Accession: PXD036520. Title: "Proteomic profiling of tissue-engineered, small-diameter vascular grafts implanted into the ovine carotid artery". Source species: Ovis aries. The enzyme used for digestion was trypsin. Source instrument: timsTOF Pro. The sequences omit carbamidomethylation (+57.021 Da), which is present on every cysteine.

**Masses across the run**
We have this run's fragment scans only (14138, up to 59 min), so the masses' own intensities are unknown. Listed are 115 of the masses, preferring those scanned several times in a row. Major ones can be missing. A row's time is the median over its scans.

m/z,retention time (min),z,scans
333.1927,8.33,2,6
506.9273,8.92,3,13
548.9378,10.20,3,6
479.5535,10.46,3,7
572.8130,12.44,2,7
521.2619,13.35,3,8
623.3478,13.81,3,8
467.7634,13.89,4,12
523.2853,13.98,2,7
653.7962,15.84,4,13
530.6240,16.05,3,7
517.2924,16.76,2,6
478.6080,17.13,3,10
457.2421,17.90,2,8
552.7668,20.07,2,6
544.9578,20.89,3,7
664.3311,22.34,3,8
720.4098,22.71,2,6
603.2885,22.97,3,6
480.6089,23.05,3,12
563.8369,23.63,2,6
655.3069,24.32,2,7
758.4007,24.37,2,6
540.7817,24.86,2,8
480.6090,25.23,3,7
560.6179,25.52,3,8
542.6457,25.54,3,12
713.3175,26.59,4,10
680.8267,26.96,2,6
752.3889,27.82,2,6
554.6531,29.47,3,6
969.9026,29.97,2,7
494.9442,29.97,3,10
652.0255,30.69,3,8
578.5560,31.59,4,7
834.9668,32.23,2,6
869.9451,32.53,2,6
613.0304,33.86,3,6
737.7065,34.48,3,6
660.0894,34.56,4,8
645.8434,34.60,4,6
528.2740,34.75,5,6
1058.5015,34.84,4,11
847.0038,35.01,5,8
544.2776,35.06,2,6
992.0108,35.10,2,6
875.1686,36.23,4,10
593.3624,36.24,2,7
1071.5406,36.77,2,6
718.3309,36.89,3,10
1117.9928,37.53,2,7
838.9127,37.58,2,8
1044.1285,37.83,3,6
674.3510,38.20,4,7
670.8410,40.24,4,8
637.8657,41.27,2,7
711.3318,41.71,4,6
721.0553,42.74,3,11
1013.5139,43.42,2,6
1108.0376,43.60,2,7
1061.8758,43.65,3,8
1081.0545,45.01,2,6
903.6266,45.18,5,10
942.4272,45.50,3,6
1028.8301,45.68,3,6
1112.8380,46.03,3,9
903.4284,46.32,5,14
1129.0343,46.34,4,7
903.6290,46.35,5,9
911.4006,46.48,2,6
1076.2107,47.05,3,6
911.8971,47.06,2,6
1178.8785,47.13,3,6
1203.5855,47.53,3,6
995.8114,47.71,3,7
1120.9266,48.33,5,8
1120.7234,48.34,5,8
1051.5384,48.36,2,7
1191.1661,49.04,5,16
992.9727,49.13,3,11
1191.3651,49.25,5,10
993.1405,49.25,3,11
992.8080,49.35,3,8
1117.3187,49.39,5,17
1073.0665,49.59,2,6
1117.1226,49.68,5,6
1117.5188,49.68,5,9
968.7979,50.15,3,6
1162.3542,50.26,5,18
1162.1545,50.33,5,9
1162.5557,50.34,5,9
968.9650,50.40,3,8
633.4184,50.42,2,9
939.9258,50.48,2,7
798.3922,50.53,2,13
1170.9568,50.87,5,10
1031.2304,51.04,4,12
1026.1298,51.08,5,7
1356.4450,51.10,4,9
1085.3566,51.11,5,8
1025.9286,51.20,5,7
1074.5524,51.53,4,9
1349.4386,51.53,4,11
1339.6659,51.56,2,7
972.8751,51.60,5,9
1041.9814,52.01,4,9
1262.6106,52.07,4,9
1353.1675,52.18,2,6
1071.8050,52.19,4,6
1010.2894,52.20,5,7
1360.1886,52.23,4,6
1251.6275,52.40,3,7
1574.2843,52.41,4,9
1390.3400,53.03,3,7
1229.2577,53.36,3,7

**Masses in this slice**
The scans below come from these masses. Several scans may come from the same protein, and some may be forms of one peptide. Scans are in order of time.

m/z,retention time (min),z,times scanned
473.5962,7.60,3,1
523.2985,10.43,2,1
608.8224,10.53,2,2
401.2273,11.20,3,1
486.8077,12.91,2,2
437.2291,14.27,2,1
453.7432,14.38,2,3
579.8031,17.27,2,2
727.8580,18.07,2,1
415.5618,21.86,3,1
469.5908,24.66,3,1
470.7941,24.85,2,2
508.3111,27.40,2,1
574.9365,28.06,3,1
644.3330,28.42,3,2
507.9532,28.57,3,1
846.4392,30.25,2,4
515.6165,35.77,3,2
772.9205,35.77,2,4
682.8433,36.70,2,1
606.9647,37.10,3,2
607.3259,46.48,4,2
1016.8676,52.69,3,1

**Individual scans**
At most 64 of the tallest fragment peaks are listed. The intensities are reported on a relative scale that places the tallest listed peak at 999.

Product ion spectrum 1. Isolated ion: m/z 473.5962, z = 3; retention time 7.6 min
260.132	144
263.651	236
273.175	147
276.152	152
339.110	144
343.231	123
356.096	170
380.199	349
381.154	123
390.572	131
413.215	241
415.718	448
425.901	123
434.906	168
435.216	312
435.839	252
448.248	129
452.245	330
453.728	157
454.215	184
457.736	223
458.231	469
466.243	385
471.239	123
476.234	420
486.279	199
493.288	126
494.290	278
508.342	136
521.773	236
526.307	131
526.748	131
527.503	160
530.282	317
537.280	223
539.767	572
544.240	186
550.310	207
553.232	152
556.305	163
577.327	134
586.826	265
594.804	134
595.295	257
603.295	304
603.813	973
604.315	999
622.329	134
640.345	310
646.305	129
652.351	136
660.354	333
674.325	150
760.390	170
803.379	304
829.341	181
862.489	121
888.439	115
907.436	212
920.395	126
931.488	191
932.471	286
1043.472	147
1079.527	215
Top candidate: VLKTAHENIHKE
Estimated confidence: 0.99
Fragment matches: y4^2+ at 263.651, y2 at 276.152, internal-LKT at 343.231, internal-HEN at 381.154, y3 at 413.215, y7^2+ at 453.728, internal-NIHK at 493.288, y4 at 526.307, y9^2+ at 539.767, y10-18^2+ at 594.804, y10-17^2+ at 595.295, y10^2+ at 603.813, y10^2+ isotope at 604.315, y5-18 at 622.329, y5 at 640.345, y11^2+ at 660.354, y7-18 at 888.439

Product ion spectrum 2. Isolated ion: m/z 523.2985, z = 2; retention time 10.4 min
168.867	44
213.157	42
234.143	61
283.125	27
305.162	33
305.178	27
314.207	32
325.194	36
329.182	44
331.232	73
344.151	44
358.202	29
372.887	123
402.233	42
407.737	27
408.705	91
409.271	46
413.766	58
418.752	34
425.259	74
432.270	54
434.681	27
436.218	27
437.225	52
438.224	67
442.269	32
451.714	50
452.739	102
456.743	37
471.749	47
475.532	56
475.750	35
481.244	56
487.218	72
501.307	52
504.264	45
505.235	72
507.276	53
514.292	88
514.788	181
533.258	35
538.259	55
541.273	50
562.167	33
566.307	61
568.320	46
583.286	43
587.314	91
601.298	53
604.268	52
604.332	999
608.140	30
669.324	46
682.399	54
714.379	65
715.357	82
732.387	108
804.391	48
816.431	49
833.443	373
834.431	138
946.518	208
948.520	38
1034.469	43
Top candidate: VLTQPSSVSK
Estimated confidence: 0.99
Fragment matches: b2 at 213.157, y2 at 234.143, b3 at 314.207, y4-18 at 402.233, y8-17^2+ at 408.705, b4 at 442.269, y5 at 507.276, precursor-18^2+ at 514.292, precursor-17^2+ at 514.788, y6-17 at 587.314, y6 at 604.332, y7-18 at 714.379, y7-17 at 715.357, y7 at 732.387, y8 at 833.443, y9 at 946.518

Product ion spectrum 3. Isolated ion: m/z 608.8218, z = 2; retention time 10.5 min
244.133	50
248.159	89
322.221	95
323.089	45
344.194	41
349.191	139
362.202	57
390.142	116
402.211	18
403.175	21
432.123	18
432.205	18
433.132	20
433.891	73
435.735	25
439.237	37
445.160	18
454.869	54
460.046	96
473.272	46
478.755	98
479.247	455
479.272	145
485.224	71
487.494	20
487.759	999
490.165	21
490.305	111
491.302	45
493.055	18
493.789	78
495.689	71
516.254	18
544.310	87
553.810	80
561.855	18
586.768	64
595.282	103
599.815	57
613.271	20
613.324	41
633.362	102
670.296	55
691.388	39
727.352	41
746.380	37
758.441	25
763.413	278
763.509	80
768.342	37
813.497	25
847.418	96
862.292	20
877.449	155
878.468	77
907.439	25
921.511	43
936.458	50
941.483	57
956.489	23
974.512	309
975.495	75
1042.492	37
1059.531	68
Top candidate: ELPNCLKNTK
Estimated confidence: 0.99
Fragment matches: y2 at 248.159, y3-18 at 344.194, y3 at 362.202, y7^2+ at 439.237, y4-17 at 473.272, y8-18^2+ at 478.755, y8-17^2+ at 479.247, y8^2+ at 487.759, y4 at 490.305, y9^2+ at 544.310, precursor-18^2+ at 599.815, b6 at 727.352, y6-17 at 746.380, y6 at 763.413, y7 at 877.449, y8-18 at 956.489, y8 at 974.512

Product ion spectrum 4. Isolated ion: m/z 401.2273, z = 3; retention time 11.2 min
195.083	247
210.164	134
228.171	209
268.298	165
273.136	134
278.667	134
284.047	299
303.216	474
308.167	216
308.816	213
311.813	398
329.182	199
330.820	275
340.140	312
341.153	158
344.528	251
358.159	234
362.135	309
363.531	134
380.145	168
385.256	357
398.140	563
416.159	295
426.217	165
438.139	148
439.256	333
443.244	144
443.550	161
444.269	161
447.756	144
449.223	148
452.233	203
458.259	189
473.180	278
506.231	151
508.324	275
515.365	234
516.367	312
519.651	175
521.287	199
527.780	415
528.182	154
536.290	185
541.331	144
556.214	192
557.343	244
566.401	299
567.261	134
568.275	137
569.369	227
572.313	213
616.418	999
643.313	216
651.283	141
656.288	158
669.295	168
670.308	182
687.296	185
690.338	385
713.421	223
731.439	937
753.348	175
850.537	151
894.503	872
Top candidate: LGHYDTLVKR
Estimated confidence: 0.99
Fragment matches: y2 at 303.216, b3 at 308.167, y8^3+ at 344.528, internal-YDT-18 at 362.135, y9^3+ at 363.531, internal-YDT at 380.145, y3-17 at 385.256, internal-HYD at 416.159, y7^2+ at 447.756, internal-GHYD at 473.180, y4 at 515.365, y9-17^2+ at 536.290, y5 at 616.418, b6-18 at 669.295, b6 at 687.296, y6-18 at 713.421, y6 at 731.439, y7 at 894.503

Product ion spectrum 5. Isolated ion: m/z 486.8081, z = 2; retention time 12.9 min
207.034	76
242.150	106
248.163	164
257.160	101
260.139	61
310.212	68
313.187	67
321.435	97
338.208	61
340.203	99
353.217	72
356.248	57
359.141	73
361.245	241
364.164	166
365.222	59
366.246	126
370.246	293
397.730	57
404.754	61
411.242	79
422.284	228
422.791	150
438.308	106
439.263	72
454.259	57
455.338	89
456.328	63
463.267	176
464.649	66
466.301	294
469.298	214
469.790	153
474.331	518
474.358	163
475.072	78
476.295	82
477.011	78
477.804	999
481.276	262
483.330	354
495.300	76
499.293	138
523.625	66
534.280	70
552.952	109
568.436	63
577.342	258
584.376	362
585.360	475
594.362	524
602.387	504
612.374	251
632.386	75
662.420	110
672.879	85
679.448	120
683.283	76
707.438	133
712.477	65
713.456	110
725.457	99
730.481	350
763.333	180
Top candidate: ELKQLITK
Estimated confidence: 0.99
Fragment matches: internal-QL at 242.150, y2 at 248.163, internal-KQ at 257.160, b3-18 at 353.217, y3 at 361.245, internal-LKQ at 370.246, b7-18^2+ at 404.754, y7^2+ at 422.284, y4 at 474.331, precursor-18^2+ at 477.804, b4-18 at 481.276, internal-LKQL at 483.330, b4 at 499.293, y5-18 at 584.376, y5-17 at 585.360, b5-18 at 594.362, y5 at 602.387, b5 at 612.374, b6-18 at 707.438, y6-18 at 712.477, y6-17 at 713.456, b6 at 725.457, y6 at 730.481

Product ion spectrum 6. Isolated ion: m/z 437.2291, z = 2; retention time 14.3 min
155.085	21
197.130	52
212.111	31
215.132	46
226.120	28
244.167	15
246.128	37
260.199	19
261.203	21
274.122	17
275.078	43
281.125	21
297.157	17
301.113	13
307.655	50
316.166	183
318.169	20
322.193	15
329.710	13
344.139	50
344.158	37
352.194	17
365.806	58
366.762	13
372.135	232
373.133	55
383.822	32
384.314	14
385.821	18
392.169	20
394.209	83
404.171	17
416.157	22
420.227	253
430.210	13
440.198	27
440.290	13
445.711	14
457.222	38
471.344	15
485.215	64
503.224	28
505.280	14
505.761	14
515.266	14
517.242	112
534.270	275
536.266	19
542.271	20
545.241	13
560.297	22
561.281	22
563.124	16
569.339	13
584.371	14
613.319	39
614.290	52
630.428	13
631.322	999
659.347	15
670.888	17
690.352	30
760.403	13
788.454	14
Compared with scan 3, the neutral mass is about 343.19 Da lighter. Moved by the same mass, divided by the ion's charge: scan 3's y6 to 420.227 (y3 here), y7 to 534.270 (y4 here), y8 to 631.322 (y5 here), y8^2+ to 316.166 (y5^2+ here).
Top candidate: ELPNCLK
Estimated confidence: 0.95
Fragment matches: internal-CL-28 at 246.128, y2 at 260.199, internal-CL at 274.122, y5-17^2+ at 307.655, y5^2+ at 316.166, internal-PNC at 372.135, y3 at 420.227, internal-LPNC at 485.215, y4-17 at 517.242, y4 at 534.270, y5-17 at 614.290, y5 at 631.322

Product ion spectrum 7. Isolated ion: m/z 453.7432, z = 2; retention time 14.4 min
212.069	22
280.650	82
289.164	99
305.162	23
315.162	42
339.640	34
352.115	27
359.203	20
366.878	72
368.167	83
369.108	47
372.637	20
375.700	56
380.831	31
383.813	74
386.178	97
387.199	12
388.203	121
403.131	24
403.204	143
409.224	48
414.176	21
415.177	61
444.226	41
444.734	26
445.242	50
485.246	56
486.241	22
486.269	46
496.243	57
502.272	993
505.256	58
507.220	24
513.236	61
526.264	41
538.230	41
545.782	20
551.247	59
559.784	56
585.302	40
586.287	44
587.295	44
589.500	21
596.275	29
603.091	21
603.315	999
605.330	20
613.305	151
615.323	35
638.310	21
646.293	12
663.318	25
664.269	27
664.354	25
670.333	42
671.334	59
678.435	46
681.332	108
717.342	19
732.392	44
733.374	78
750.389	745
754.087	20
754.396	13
Top candidate: GVFTVNNR
Estimated confidence: 0.99
Fragment matches: y2 at 289.164, y6^2+ at 375.700, y3-17 at 386.178, b4-18 at 387.199, y3 at 403.204, precursor-18^2+ at 444.734, y4-17 at 485.246, b5-18 at 486.269, y4 at 502.272, y5-18 at 585.302, y5-17 at 586.287, y5 at 603.315, y6-17 at 733.374, y6 at 750.389

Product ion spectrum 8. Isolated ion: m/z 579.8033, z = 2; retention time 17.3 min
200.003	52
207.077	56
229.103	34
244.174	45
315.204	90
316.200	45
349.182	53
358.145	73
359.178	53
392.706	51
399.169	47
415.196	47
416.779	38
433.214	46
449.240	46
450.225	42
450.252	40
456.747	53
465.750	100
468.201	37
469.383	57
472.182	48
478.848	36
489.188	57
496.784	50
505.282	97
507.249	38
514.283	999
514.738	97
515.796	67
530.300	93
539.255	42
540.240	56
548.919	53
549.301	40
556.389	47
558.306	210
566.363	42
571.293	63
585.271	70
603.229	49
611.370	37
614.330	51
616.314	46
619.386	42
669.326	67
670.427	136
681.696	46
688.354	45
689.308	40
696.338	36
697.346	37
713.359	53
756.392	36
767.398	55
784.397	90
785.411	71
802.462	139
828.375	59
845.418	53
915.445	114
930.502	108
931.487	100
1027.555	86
Top candidate: MPEMNIKAPK
Estimated confidence: 0.99
Fragment matches: b2 at 229.103, y3 at 315.204, b3 at 358.145, internal-MNI at 359.178, y8-18^2+ at 456.747, y8^2+ at 465.750, b4 at 489.188, y9-18^2+ at 505.282, y9^2+ at 514.283, y5 at 556.389, precursor-17^2+ at 571.293, internal-PEMNI at 585.271, b5 at 603.229, y6 at 670.427, b8 at 915.445, y8 at 930.502, y9 at 1027.555

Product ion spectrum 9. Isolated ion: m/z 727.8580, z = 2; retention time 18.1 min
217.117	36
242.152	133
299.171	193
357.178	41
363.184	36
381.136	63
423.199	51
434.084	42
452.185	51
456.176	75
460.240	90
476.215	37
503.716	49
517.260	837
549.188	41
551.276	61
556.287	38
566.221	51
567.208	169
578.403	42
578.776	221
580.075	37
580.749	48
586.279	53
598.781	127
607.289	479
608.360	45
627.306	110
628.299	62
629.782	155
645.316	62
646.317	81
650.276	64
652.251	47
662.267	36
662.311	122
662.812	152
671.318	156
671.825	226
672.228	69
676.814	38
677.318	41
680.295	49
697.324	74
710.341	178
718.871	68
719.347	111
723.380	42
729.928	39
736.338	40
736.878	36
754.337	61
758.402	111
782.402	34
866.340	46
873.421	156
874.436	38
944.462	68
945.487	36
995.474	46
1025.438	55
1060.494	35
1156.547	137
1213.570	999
Top candidate: LQGPDADLQGPESK
Estimated confidence: 0.99
Fragment matches: y2-17 at 217.117, b2 at 242.152, b3 at 299.171, internal-DLQ at 357.178, y3 at 363.184, y4 at 460.240, y5 at 517.260, y11^2+ at 578.776, y12-17^2+ at 598.781, y12^2+ at 607.289, y6-18 at 627.306, y6-17 at 628.299, y6 at 645.316, y13-18^2+ at 662.311, y13-17^2+ at 662.812, y13^2+ at 671.318, y13^2+ isotope at 671.825, b7-17 at 680.295, b7 at 697.324, precursor-17^2+ at 719.347, y7 at 758.402, y8 at 873.421, y9 at 944.462, b10 at 995.474, y11 at 1156.547, y12 at 1213.570

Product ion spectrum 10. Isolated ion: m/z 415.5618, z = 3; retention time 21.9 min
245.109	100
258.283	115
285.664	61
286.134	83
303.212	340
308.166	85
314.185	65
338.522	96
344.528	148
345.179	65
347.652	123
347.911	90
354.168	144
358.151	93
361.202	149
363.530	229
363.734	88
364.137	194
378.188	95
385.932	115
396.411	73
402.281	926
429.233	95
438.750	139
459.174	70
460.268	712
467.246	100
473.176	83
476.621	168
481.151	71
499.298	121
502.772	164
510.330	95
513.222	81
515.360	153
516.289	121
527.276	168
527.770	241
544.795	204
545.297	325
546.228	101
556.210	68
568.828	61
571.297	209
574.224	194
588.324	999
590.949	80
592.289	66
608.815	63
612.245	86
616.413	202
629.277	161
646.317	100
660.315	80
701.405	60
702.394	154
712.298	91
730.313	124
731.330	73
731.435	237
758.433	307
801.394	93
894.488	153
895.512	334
Compared with scan 4, the neutral mass is about 43.00 Da heavier. Recurring here: that scan's y2, y4, y5, y6, y7 and y9^3+. Moved by the same mass: that scan's b6 to 730.313.
Top candidate: [+43.0058]-LGHYDTLVKR
Estimated confidence: 0.85
Close rivals: none of these - 0.15
Fragment matches: y2 at 303.212, internal-GHY at 358.151, y9^3+ at 363.530, y3 at 402.281, internal-DTLV at 429.233, y7-18^2+ at 438.750, internal-GHYD at 473.176, y4 at 515.360, y8^2+ at 516.289, b9-17^2+ at 527.276, y9^2+ at 544.795, y5 at 616.413, b5 at 629.277, b6-18 at 712.298, b6 at 730.313, y6 at 731.435, y7 at 894.488

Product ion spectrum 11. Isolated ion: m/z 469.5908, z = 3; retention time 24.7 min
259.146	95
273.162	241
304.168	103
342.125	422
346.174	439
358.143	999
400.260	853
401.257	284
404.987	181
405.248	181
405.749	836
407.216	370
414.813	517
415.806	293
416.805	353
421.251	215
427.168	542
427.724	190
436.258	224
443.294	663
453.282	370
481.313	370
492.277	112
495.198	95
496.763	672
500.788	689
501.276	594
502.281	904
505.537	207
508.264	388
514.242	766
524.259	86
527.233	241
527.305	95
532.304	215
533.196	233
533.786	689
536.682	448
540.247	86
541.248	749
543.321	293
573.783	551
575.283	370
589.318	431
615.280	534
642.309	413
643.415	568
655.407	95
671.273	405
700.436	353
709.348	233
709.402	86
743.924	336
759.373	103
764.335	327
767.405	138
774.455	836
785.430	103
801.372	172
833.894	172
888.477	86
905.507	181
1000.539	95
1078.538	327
Top candidate: FKMPEMSIKAPK
Estimated confidence: 0.90
Fragment matches: b2-17 at 259.146, b3 at 407.216, y4 at 443.294, y9^2+ at 500.788, b10-17^2+ at 573.783, y6 at 643.415, b6 at 764.335, y7 at 774.455, y9 at 1000.539

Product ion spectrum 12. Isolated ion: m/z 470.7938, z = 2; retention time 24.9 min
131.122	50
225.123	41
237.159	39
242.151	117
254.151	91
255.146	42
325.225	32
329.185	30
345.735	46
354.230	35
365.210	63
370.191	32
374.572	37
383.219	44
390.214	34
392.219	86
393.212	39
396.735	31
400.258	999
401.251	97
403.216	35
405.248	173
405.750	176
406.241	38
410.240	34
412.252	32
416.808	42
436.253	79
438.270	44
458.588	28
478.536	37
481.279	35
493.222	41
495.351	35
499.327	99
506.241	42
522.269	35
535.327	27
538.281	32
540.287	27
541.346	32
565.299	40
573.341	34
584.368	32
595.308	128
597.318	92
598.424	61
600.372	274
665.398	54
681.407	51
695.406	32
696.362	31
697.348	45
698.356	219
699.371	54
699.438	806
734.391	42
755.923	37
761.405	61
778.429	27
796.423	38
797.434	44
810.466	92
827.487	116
Top candidate: IQVTVPGVK
Estimated confidence: 0.99
Fragment matches: b2-17 at 225.123, b2 at 242.151, internal-VPG at 254.151, internal-QVT at 329.185, y4 at 400.258, y8-18^2+ at 405.248, y8-18^2+ isotope at 405.750, y5 at 499.327, y6 at 600.372, b7 at 695.406, y7 at 699.438, y8-17 at 810.466, y8 at 827.487

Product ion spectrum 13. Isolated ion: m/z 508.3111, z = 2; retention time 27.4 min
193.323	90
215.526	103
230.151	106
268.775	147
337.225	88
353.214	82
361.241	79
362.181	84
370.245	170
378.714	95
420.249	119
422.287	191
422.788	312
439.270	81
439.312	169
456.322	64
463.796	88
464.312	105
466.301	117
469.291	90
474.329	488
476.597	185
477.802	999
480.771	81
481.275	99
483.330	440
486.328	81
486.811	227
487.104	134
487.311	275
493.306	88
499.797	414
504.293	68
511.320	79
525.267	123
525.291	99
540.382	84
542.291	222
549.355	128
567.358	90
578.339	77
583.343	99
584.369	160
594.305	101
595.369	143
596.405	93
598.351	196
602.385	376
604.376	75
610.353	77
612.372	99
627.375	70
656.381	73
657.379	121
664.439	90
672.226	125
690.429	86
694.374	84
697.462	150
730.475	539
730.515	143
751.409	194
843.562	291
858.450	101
Relative to scan 5, this peptide measures about 43.01 Da heavier. Shared peaks include that scan's y3, y4, y5, y6 and y7^2+. Moved by the same mass: scan 5's b4 to 542.291.
Top candidate: [+43.0058]-ELKQLITK
Estimated confidence: 0.90
Fragment matches: y2-18 at 230.151, y3 at 361.241, internal-LKQ at 370.245, y7^2+ at 422.287, y4-18 at 456.322, y4 at 474.329, internal-LKQL at 483.330, precursor-17^2+ at 499.797, b4-17 at 525.267, b4 at 542.291, y5-18 at 584.369, y5 at 602.385, y6 at 730.475, y7 at 843.562

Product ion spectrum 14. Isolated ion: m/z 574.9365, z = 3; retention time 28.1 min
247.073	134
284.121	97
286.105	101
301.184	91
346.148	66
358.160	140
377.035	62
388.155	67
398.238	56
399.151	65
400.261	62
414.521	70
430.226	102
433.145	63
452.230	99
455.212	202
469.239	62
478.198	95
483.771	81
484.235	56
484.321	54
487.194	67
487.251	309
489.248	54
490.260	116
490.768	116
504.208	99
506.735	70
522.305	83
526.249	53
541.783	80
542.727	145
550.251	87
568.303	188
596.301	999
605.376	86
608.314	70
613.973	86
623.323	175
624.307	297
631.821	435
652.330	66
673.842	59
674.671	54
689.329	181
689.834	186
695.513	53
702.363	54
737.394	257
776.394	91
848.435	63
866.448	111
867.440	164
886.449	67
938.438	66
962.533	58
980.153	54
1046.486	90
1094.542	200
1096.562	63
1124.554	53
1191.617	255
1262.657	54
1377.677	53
Top candidate: MDVDAPDIEIHGPEGK
Estimated confidence: 0.99
Fragment matches: b2 at 247.073, internal-DAP at 284.121, b3 at 346.148, internal-DIE at 358.160, internal-DAPD at 399.151, y4 at 430.226, internal-PDIE at 455.212, y5-18 at 469.239, y5 at 487.251, y9^2+ at 490.260, y11^2+ at 596.301, y6 at 624.307, y12^2+ at 631.821, y13^2+ at 689.329, y13^2+ isotope at 689.834, y7 at 737.394, y8-18 at 848.435, y8 at 866.448, y10 at 1094.542, y11 at 1191.617, y12 at 1262.657, y13 at 1377.677

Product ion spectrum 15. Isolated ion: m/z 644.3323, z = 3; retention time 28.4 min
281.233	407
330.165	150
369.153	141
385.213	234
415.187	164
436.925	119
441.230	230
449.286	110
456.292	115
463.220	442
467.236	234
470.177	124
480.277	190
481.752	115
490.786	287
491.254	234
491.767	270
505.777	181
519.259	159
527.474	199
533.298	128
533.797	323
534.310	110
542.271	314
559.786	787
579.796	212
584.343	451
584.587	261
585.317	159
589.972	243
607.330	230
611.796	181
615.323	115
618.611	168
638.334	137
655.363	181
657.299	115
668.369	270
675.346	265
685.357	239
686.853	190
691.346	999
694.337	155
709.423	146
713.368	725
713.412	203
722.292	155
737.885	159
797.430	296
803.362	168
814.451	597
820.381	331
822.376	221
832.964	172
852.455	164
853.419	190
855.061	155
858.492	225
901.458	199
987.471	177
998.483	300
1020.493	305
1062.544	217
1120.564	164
Top candidate: GAKVDIETPSLEGTMTGPK
Estimated confidence: 0.90
Fragment matches: y4-17 at 385.213, y9^2+ at 467.236, b10-17^2+ at 491.254, b6 at 584.343, precursor-18^3+ at 638.334, y7 at 691.346, b7 at 713.368, y8-17 at 803.362, y8 at 820.381, y10 at 1020.493

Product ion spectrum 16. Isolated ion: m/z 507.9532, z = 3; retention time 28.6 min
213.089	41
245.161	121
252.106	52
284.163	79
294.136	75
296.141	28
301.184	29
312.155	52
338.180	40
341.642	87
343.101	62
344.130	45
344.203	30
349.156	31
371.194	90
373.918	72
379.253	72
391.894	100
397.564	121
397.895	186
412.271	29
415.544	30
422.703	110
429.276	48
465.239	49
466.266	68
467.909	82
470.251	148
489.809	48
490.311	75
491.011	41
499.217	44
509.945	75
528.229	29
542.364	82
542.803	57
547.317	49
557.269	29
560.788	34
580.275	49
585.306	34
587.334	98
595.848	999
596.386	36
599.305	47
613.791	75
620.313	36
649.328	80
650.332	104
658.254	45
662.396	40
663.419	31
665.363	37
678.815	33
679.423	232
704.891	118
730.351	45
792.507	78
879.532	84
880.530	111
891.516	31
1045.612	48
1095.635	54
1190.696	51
Top candidate: ISMPDVSLHLKGPK
Estimated confidence: 0.99
Fragment matches: y3-17 at 284.163, y3 at 301.184, internal-PDV at 312.155, internal-SLH at 338.180, y11^3+ at 397.564, y4 at 429.276, y9^2+ at 489.809, y5 at 542.364, y10^2+ at 547.317, y11-17^2+ at 587.334, y11^2+ at 595.848, internal-PDVSLH at 649.328, y6-17 at 662.396, y6 at 679.423, y13^2+ at 704.891, b7 at 730.351, y7 at 792.507, y8 at 879.532, y11 at 1190.696

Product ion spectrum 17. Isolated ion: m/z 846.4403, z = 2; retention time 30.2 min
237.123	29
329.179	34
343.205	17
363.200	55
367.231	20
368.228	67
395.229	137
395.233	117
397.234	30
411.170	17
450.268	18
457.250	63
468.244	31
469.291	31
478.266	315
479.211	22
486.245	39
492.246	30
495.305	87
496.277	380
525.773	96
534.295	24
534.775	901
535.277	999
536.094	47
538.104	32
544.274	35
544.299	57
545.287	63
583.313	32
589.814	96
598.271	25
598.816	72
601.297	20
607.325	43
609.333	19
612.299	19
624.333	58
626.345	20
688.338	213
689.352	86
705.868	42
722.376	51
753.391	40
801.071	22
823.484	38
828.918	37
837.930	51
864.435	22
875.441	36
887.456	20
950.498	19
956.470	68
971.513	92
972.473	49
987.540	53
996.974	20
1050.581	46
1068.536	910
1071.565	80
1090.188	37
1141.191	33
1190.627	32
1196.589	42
Top candidate: [-17.0265]-QAVLTQPPSVSGSPGQR
Estimated confidence: 0.99
Fragment matches: a4 at 367.231, b4 at 395.229, y4 at 457.250, internal-PPSVS at 468.244, b5-18 at 478.266, y10^2+ at 486.245, b5 at 496.277, y11-18^2+ at 525.773, y11^2+ at 534.775, y11^2+ isotope at 535.277, y5 at 544.274, y12^2+ at 598.816, y6 at 601.297, b6 at 624.333, y7 at 688.338, y14^2+ at 705.868, precursor-17^2+ at 837.930, b9-18 at 887.456, y11 at 1068.536, y12 at 1196.589

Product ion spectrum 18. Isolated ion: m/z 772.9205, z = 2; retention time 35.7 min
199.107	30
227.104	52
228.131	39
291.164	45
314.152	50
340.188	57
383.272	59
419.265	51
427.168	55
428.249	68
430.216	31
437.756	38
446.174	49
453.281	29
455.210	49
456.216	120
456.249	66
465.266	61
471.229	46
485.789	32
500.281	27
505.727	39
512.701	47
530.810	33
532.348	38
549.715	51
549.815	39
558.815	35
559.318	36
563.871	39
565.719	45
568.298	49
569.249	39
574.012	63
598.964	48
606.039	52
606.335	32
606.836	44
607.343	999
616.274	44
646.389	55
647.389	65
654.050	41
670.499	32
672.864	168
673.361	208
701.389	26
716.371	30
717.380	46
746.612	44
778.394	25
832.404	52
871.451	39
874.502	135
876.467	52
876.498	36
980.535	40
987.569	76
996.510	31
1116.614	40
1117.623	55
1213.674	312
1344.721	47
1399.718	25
Top candidate: ISMPEIDLNLKGSK
Estimated confidence: 0.99
Fragment matches: internal-PE-28 at 199.107, internal-PE at 227.104, y3 at 291.164, b3-18 at 314.152, internal-PEI at 340.188, y4 at 419.265, y8^2+ at 437.756, internal-IDLN at 456.249, internal-MPEI at 471.229, y9-17^2+ at 485.789, y5 at 532.348, y10-18^2+ at 549.815, y10^2+ at 558.815, y10^2+ isotope at 559.318, internal-PEIDL at 568.298, y11^2+ at 607.343, y6 at 646.389, y12^2+ at 672.864, y12^2+ isotope at 673.361, y13^2+ at 716.371, y8 at 874.502, y9 at 987.569, y10 at 1116.614, y10 isotope at 1117.623, y11 at 1213.674, y12 at 1344.721

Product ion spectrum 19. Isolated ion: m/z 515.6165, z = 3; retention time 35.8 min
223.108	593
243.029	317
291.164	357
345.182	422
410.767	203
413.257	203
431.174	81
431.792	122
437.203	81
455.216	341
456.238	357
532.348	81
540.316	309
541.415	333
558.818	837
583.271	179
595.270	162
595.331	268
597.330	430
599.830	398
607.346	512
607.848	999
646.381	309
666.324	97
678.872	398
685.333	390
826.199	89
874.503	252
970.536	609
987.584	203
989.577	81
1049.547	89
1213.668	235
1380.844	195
The same neutral mass as scan 18, in a different charge state and at about the same time. The peaks in common include scan 18's y3, y5, y6, y8, y9, y10^2+, y11 and y11^2+.
Top candidate: ISMPEIDLNLKGSK
Estimated confidence: 0.99
Fragment matches: y3 at 291.164, internal-PEID at 455.216, y5 at 532.348, y10^2+ at 558.818, y11^2+ at 607.346, y6 at 646.381, y8 at 874.503, y9 at 987.584, y11 at 1213.668

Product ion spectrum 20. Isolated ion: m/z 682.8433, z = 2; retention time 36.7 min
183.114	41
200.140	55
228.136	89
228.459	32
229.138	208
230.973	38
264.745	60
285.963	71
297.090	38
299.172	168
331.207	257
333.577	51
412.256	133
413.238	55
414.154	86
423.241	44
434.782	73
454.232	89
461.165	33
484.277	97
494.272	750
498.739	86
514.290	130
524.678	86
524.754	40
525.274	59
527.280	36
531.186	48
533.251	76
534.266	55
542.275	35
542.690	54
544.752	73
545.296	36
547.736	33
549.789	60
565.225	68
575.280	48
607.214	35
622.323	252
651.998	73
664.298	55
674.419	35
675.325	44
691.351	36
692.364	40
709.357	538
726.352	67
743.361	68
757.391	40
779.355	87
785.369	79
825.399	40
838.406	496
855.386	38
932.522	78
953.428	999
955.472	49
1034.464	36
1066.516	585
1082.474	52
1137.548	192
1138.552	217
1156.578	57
Top candidate: [+43.0058]-ALALDESQYGVR
Estimated confidence: 0.90
Fragment matches: a2 at 200.140, b2 at 228.136, b3 at 299.172, y3 at 331.207, b4 at 412.256, internal-LALD at 413.238, y4 at 494.272, y9-18^2+ at 524.754, b5 at 527.280, y5 at 622.323, y6-18 at 691.351, y6 at 709.357, b7 at 743.361, y7 at 838.406, y8 at 953.428, b9 at 1034.464, y9 at 1066.516, y10 at 1137.548, y10 isotope at 1138.552

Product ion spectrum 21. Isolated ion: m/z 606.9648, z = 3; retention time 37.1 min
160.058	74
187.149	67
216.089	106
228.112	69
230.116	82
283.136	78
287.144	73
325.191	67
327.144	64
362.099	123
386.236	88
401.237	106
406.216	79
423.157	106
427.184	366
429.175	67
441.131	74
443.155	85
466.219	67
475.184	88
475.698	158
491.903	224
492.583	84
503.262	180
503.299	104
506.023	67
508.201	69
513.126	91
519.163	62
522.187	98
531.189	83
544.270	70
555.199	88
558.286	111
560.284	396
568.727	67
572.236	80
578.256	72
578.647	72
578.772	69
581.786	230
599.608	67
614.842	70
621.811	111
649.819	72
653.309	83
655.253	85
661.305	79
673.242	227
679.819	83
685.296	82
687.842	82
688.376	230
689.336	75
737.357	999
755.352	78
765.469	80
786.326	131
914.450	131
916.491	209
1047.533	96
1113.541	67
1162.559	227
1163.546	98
Top candidate: MTLPDVDMDLKGPQMK
Estimated confidence: 0.99
Fragment matches: internal-DMD at 362.099, y7^2+ at 401.237, y3 at 406.216, internal-PDVD at 427.184, internal-DMDL at 475.184, y4 at 503.262, y5 at 560.284, y10^2+ at 581.786, b12-18^2+ at 649.819, y12-18^2+ at 679.819, y6 at 688.376, y13^2+ at 737.357, y8 at 916.491, y9 at 1047.533, y10 at 1162.559

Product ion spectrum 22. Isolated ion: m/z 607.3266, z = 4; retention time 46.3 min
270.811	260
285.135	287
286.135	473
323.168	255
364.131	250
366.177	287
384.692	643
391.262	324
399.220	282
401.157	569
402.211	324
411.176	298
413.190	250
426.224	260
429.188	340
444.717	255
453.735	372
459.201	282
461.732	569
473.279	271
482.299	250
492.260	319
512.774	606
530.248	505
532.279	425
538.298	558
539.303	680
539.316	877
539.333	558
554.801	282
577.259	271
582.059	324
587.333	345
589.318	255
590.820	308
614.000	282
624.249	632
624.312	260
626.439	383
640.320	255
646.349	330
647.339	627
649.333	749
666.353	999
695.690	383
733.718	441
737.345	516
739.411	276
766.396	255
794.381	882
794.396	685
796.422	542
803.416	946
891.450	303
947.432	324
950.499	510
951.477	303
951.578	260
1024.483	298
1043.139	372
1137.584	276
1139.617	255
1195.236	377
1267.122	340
Top candidate: TKLEDHLEGIINIFHQYSIR
Estimated confidence: 0.90
Fragment matches: y6^2+ at 402.211, y8^2+ at 532.279, y4 at 538.298, y9^2+ at 589.318, y15^3+ at 614.000, y5-17 at 649.333, y5 at 666.353, y6 at 803.416, y7 at 950.499

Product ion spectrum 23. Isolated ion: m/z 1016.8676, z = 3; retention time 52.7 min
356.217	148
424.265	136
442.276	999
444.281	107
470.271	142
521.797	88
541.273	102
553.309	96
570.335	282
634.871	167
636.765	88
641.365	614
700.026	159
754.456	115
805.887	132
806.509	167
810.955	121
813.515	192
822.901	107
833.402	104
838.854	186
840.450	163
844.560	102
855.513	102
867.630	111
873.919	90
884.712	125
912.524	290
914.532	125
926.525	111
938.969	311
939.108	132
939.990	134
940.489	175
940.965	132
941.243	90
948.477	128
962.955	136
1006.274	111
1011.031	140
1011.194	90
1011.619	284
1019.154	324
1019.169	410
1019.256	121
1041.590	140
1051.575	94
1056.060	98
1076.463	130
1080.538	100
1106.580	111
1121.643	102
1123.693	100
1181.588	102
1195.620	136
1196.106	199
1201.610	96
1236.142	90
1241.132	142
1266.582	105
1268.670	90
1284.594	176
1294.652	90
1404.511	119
Top candidate: TPLWEELAASTPDPTATILEGTLAQPLGR
Estimated confidence: 0.90
Fragment matches: internal-ILE at 356.217, y4-18 at 424.265, y4 at 442.276, y5-17 at 553.309, y5 at 570.335, y6 at 641.365, y7 at 754.456, y16-17^2+ at 810.955, y9 at 912.524, y20-17^2+ at 1011.031, precursor-17^3+ at 1011.194, b10-18 at 1080.538, b11-18 at 1181.588

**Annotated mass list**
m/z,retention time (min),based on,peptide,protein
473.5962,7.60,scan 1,VLKTAHENIHKE,Protein S100 (A0A836D6Y9)
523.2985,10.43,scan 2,VLTQPSSVSK,a variant or close relative of Uncharacterized protein (A0AC11CP74)
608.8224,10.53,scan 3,ELPNCLKNTK,Protein S100 (A0A836D6Y9)
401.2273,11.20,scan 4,LGHYDTLVKR,Protein S100 (A0A836D6Y9)
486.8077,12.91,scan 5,ELKQLITK,Protein S100 (A0A836D6Y9)
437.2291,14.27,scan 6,ELPNCLK,Protein S100 (A0A836D6Y9)
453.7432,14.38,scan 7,GVFTVNNR,LAMP2
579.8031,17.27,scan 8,MPEMNIKAPK,AHNAK
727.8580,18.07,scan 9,LQGPDADLQGPESK,AHNAK
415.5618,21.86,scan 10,[+43.0058]-LGHYDTLVKR,Protein S100 (A0A836D6Y9)
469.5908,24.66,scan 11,FKMPEMSIKAPK,a variant or close relative of AHNAK
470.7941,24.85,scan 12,IQVTVPGVK,AHNAK
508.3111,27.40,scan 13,[+43.0058]-ELKQLITK,Protein S100 (A0A836D6Y9)
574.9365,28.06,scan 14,MDVDAPDIEIHGPEGK,AHNAK
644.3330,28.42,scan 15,GAKVDIETPSLEGTMTGPK,AHNAK
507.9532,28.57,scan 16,ISMPDVSLHLKGPK,AHNAK
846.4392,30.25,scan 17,[-17.0265]-QAVLTQPPSVSGSPGQR,a variant or close relative of Uncharacterized protein (A0AC11CP74)
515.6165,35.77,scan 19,ISMPEIDLNLKGSK,AHNAK
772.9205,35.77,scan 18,ISMPEIDLNLKGSK,AHNAK
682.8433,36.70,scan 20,[+43.0058]-ALALDESQYGVR,HSD17B14
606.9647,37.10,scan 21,MTLPDVDMDLKGPQMK,AHNAK
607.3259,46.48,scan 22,TKLEDHLEGIINIFHQYSIR,Protein S100 (A0A836D6Y9)
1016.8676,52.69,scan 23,TPLWEELAASTPDPTATILEGTLAQPLGR,HSD17B14

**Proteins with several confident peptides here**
- Scans 1, 3, 4, 5, 6, 10, 13 and 22: 6 peptides of Protein S100 (JEQ12_000892, A0A836D6Y9). These scans cover residues 2-49 and 81-92 of its 92 residues.
- Scans 2 and 17: 2 peptides of Uncharacterized protein (A0AC11CP74) or of its close relatives.
- Scans 8, 9, 11, 12, 14, 15, 16, 18, 19 and 21: 9 peptides of AHNAK nucleoprotein (AHNAK, A0AC11ECI0) or of its close relatives.
- Scans 20 and 23: 2 peptides of Hydroxysteroid 17-beta dehydrogenase 14 (HSD17B14, A0AC11C305). These scans cover residues 167-178 and 189-217 of its 270 residues.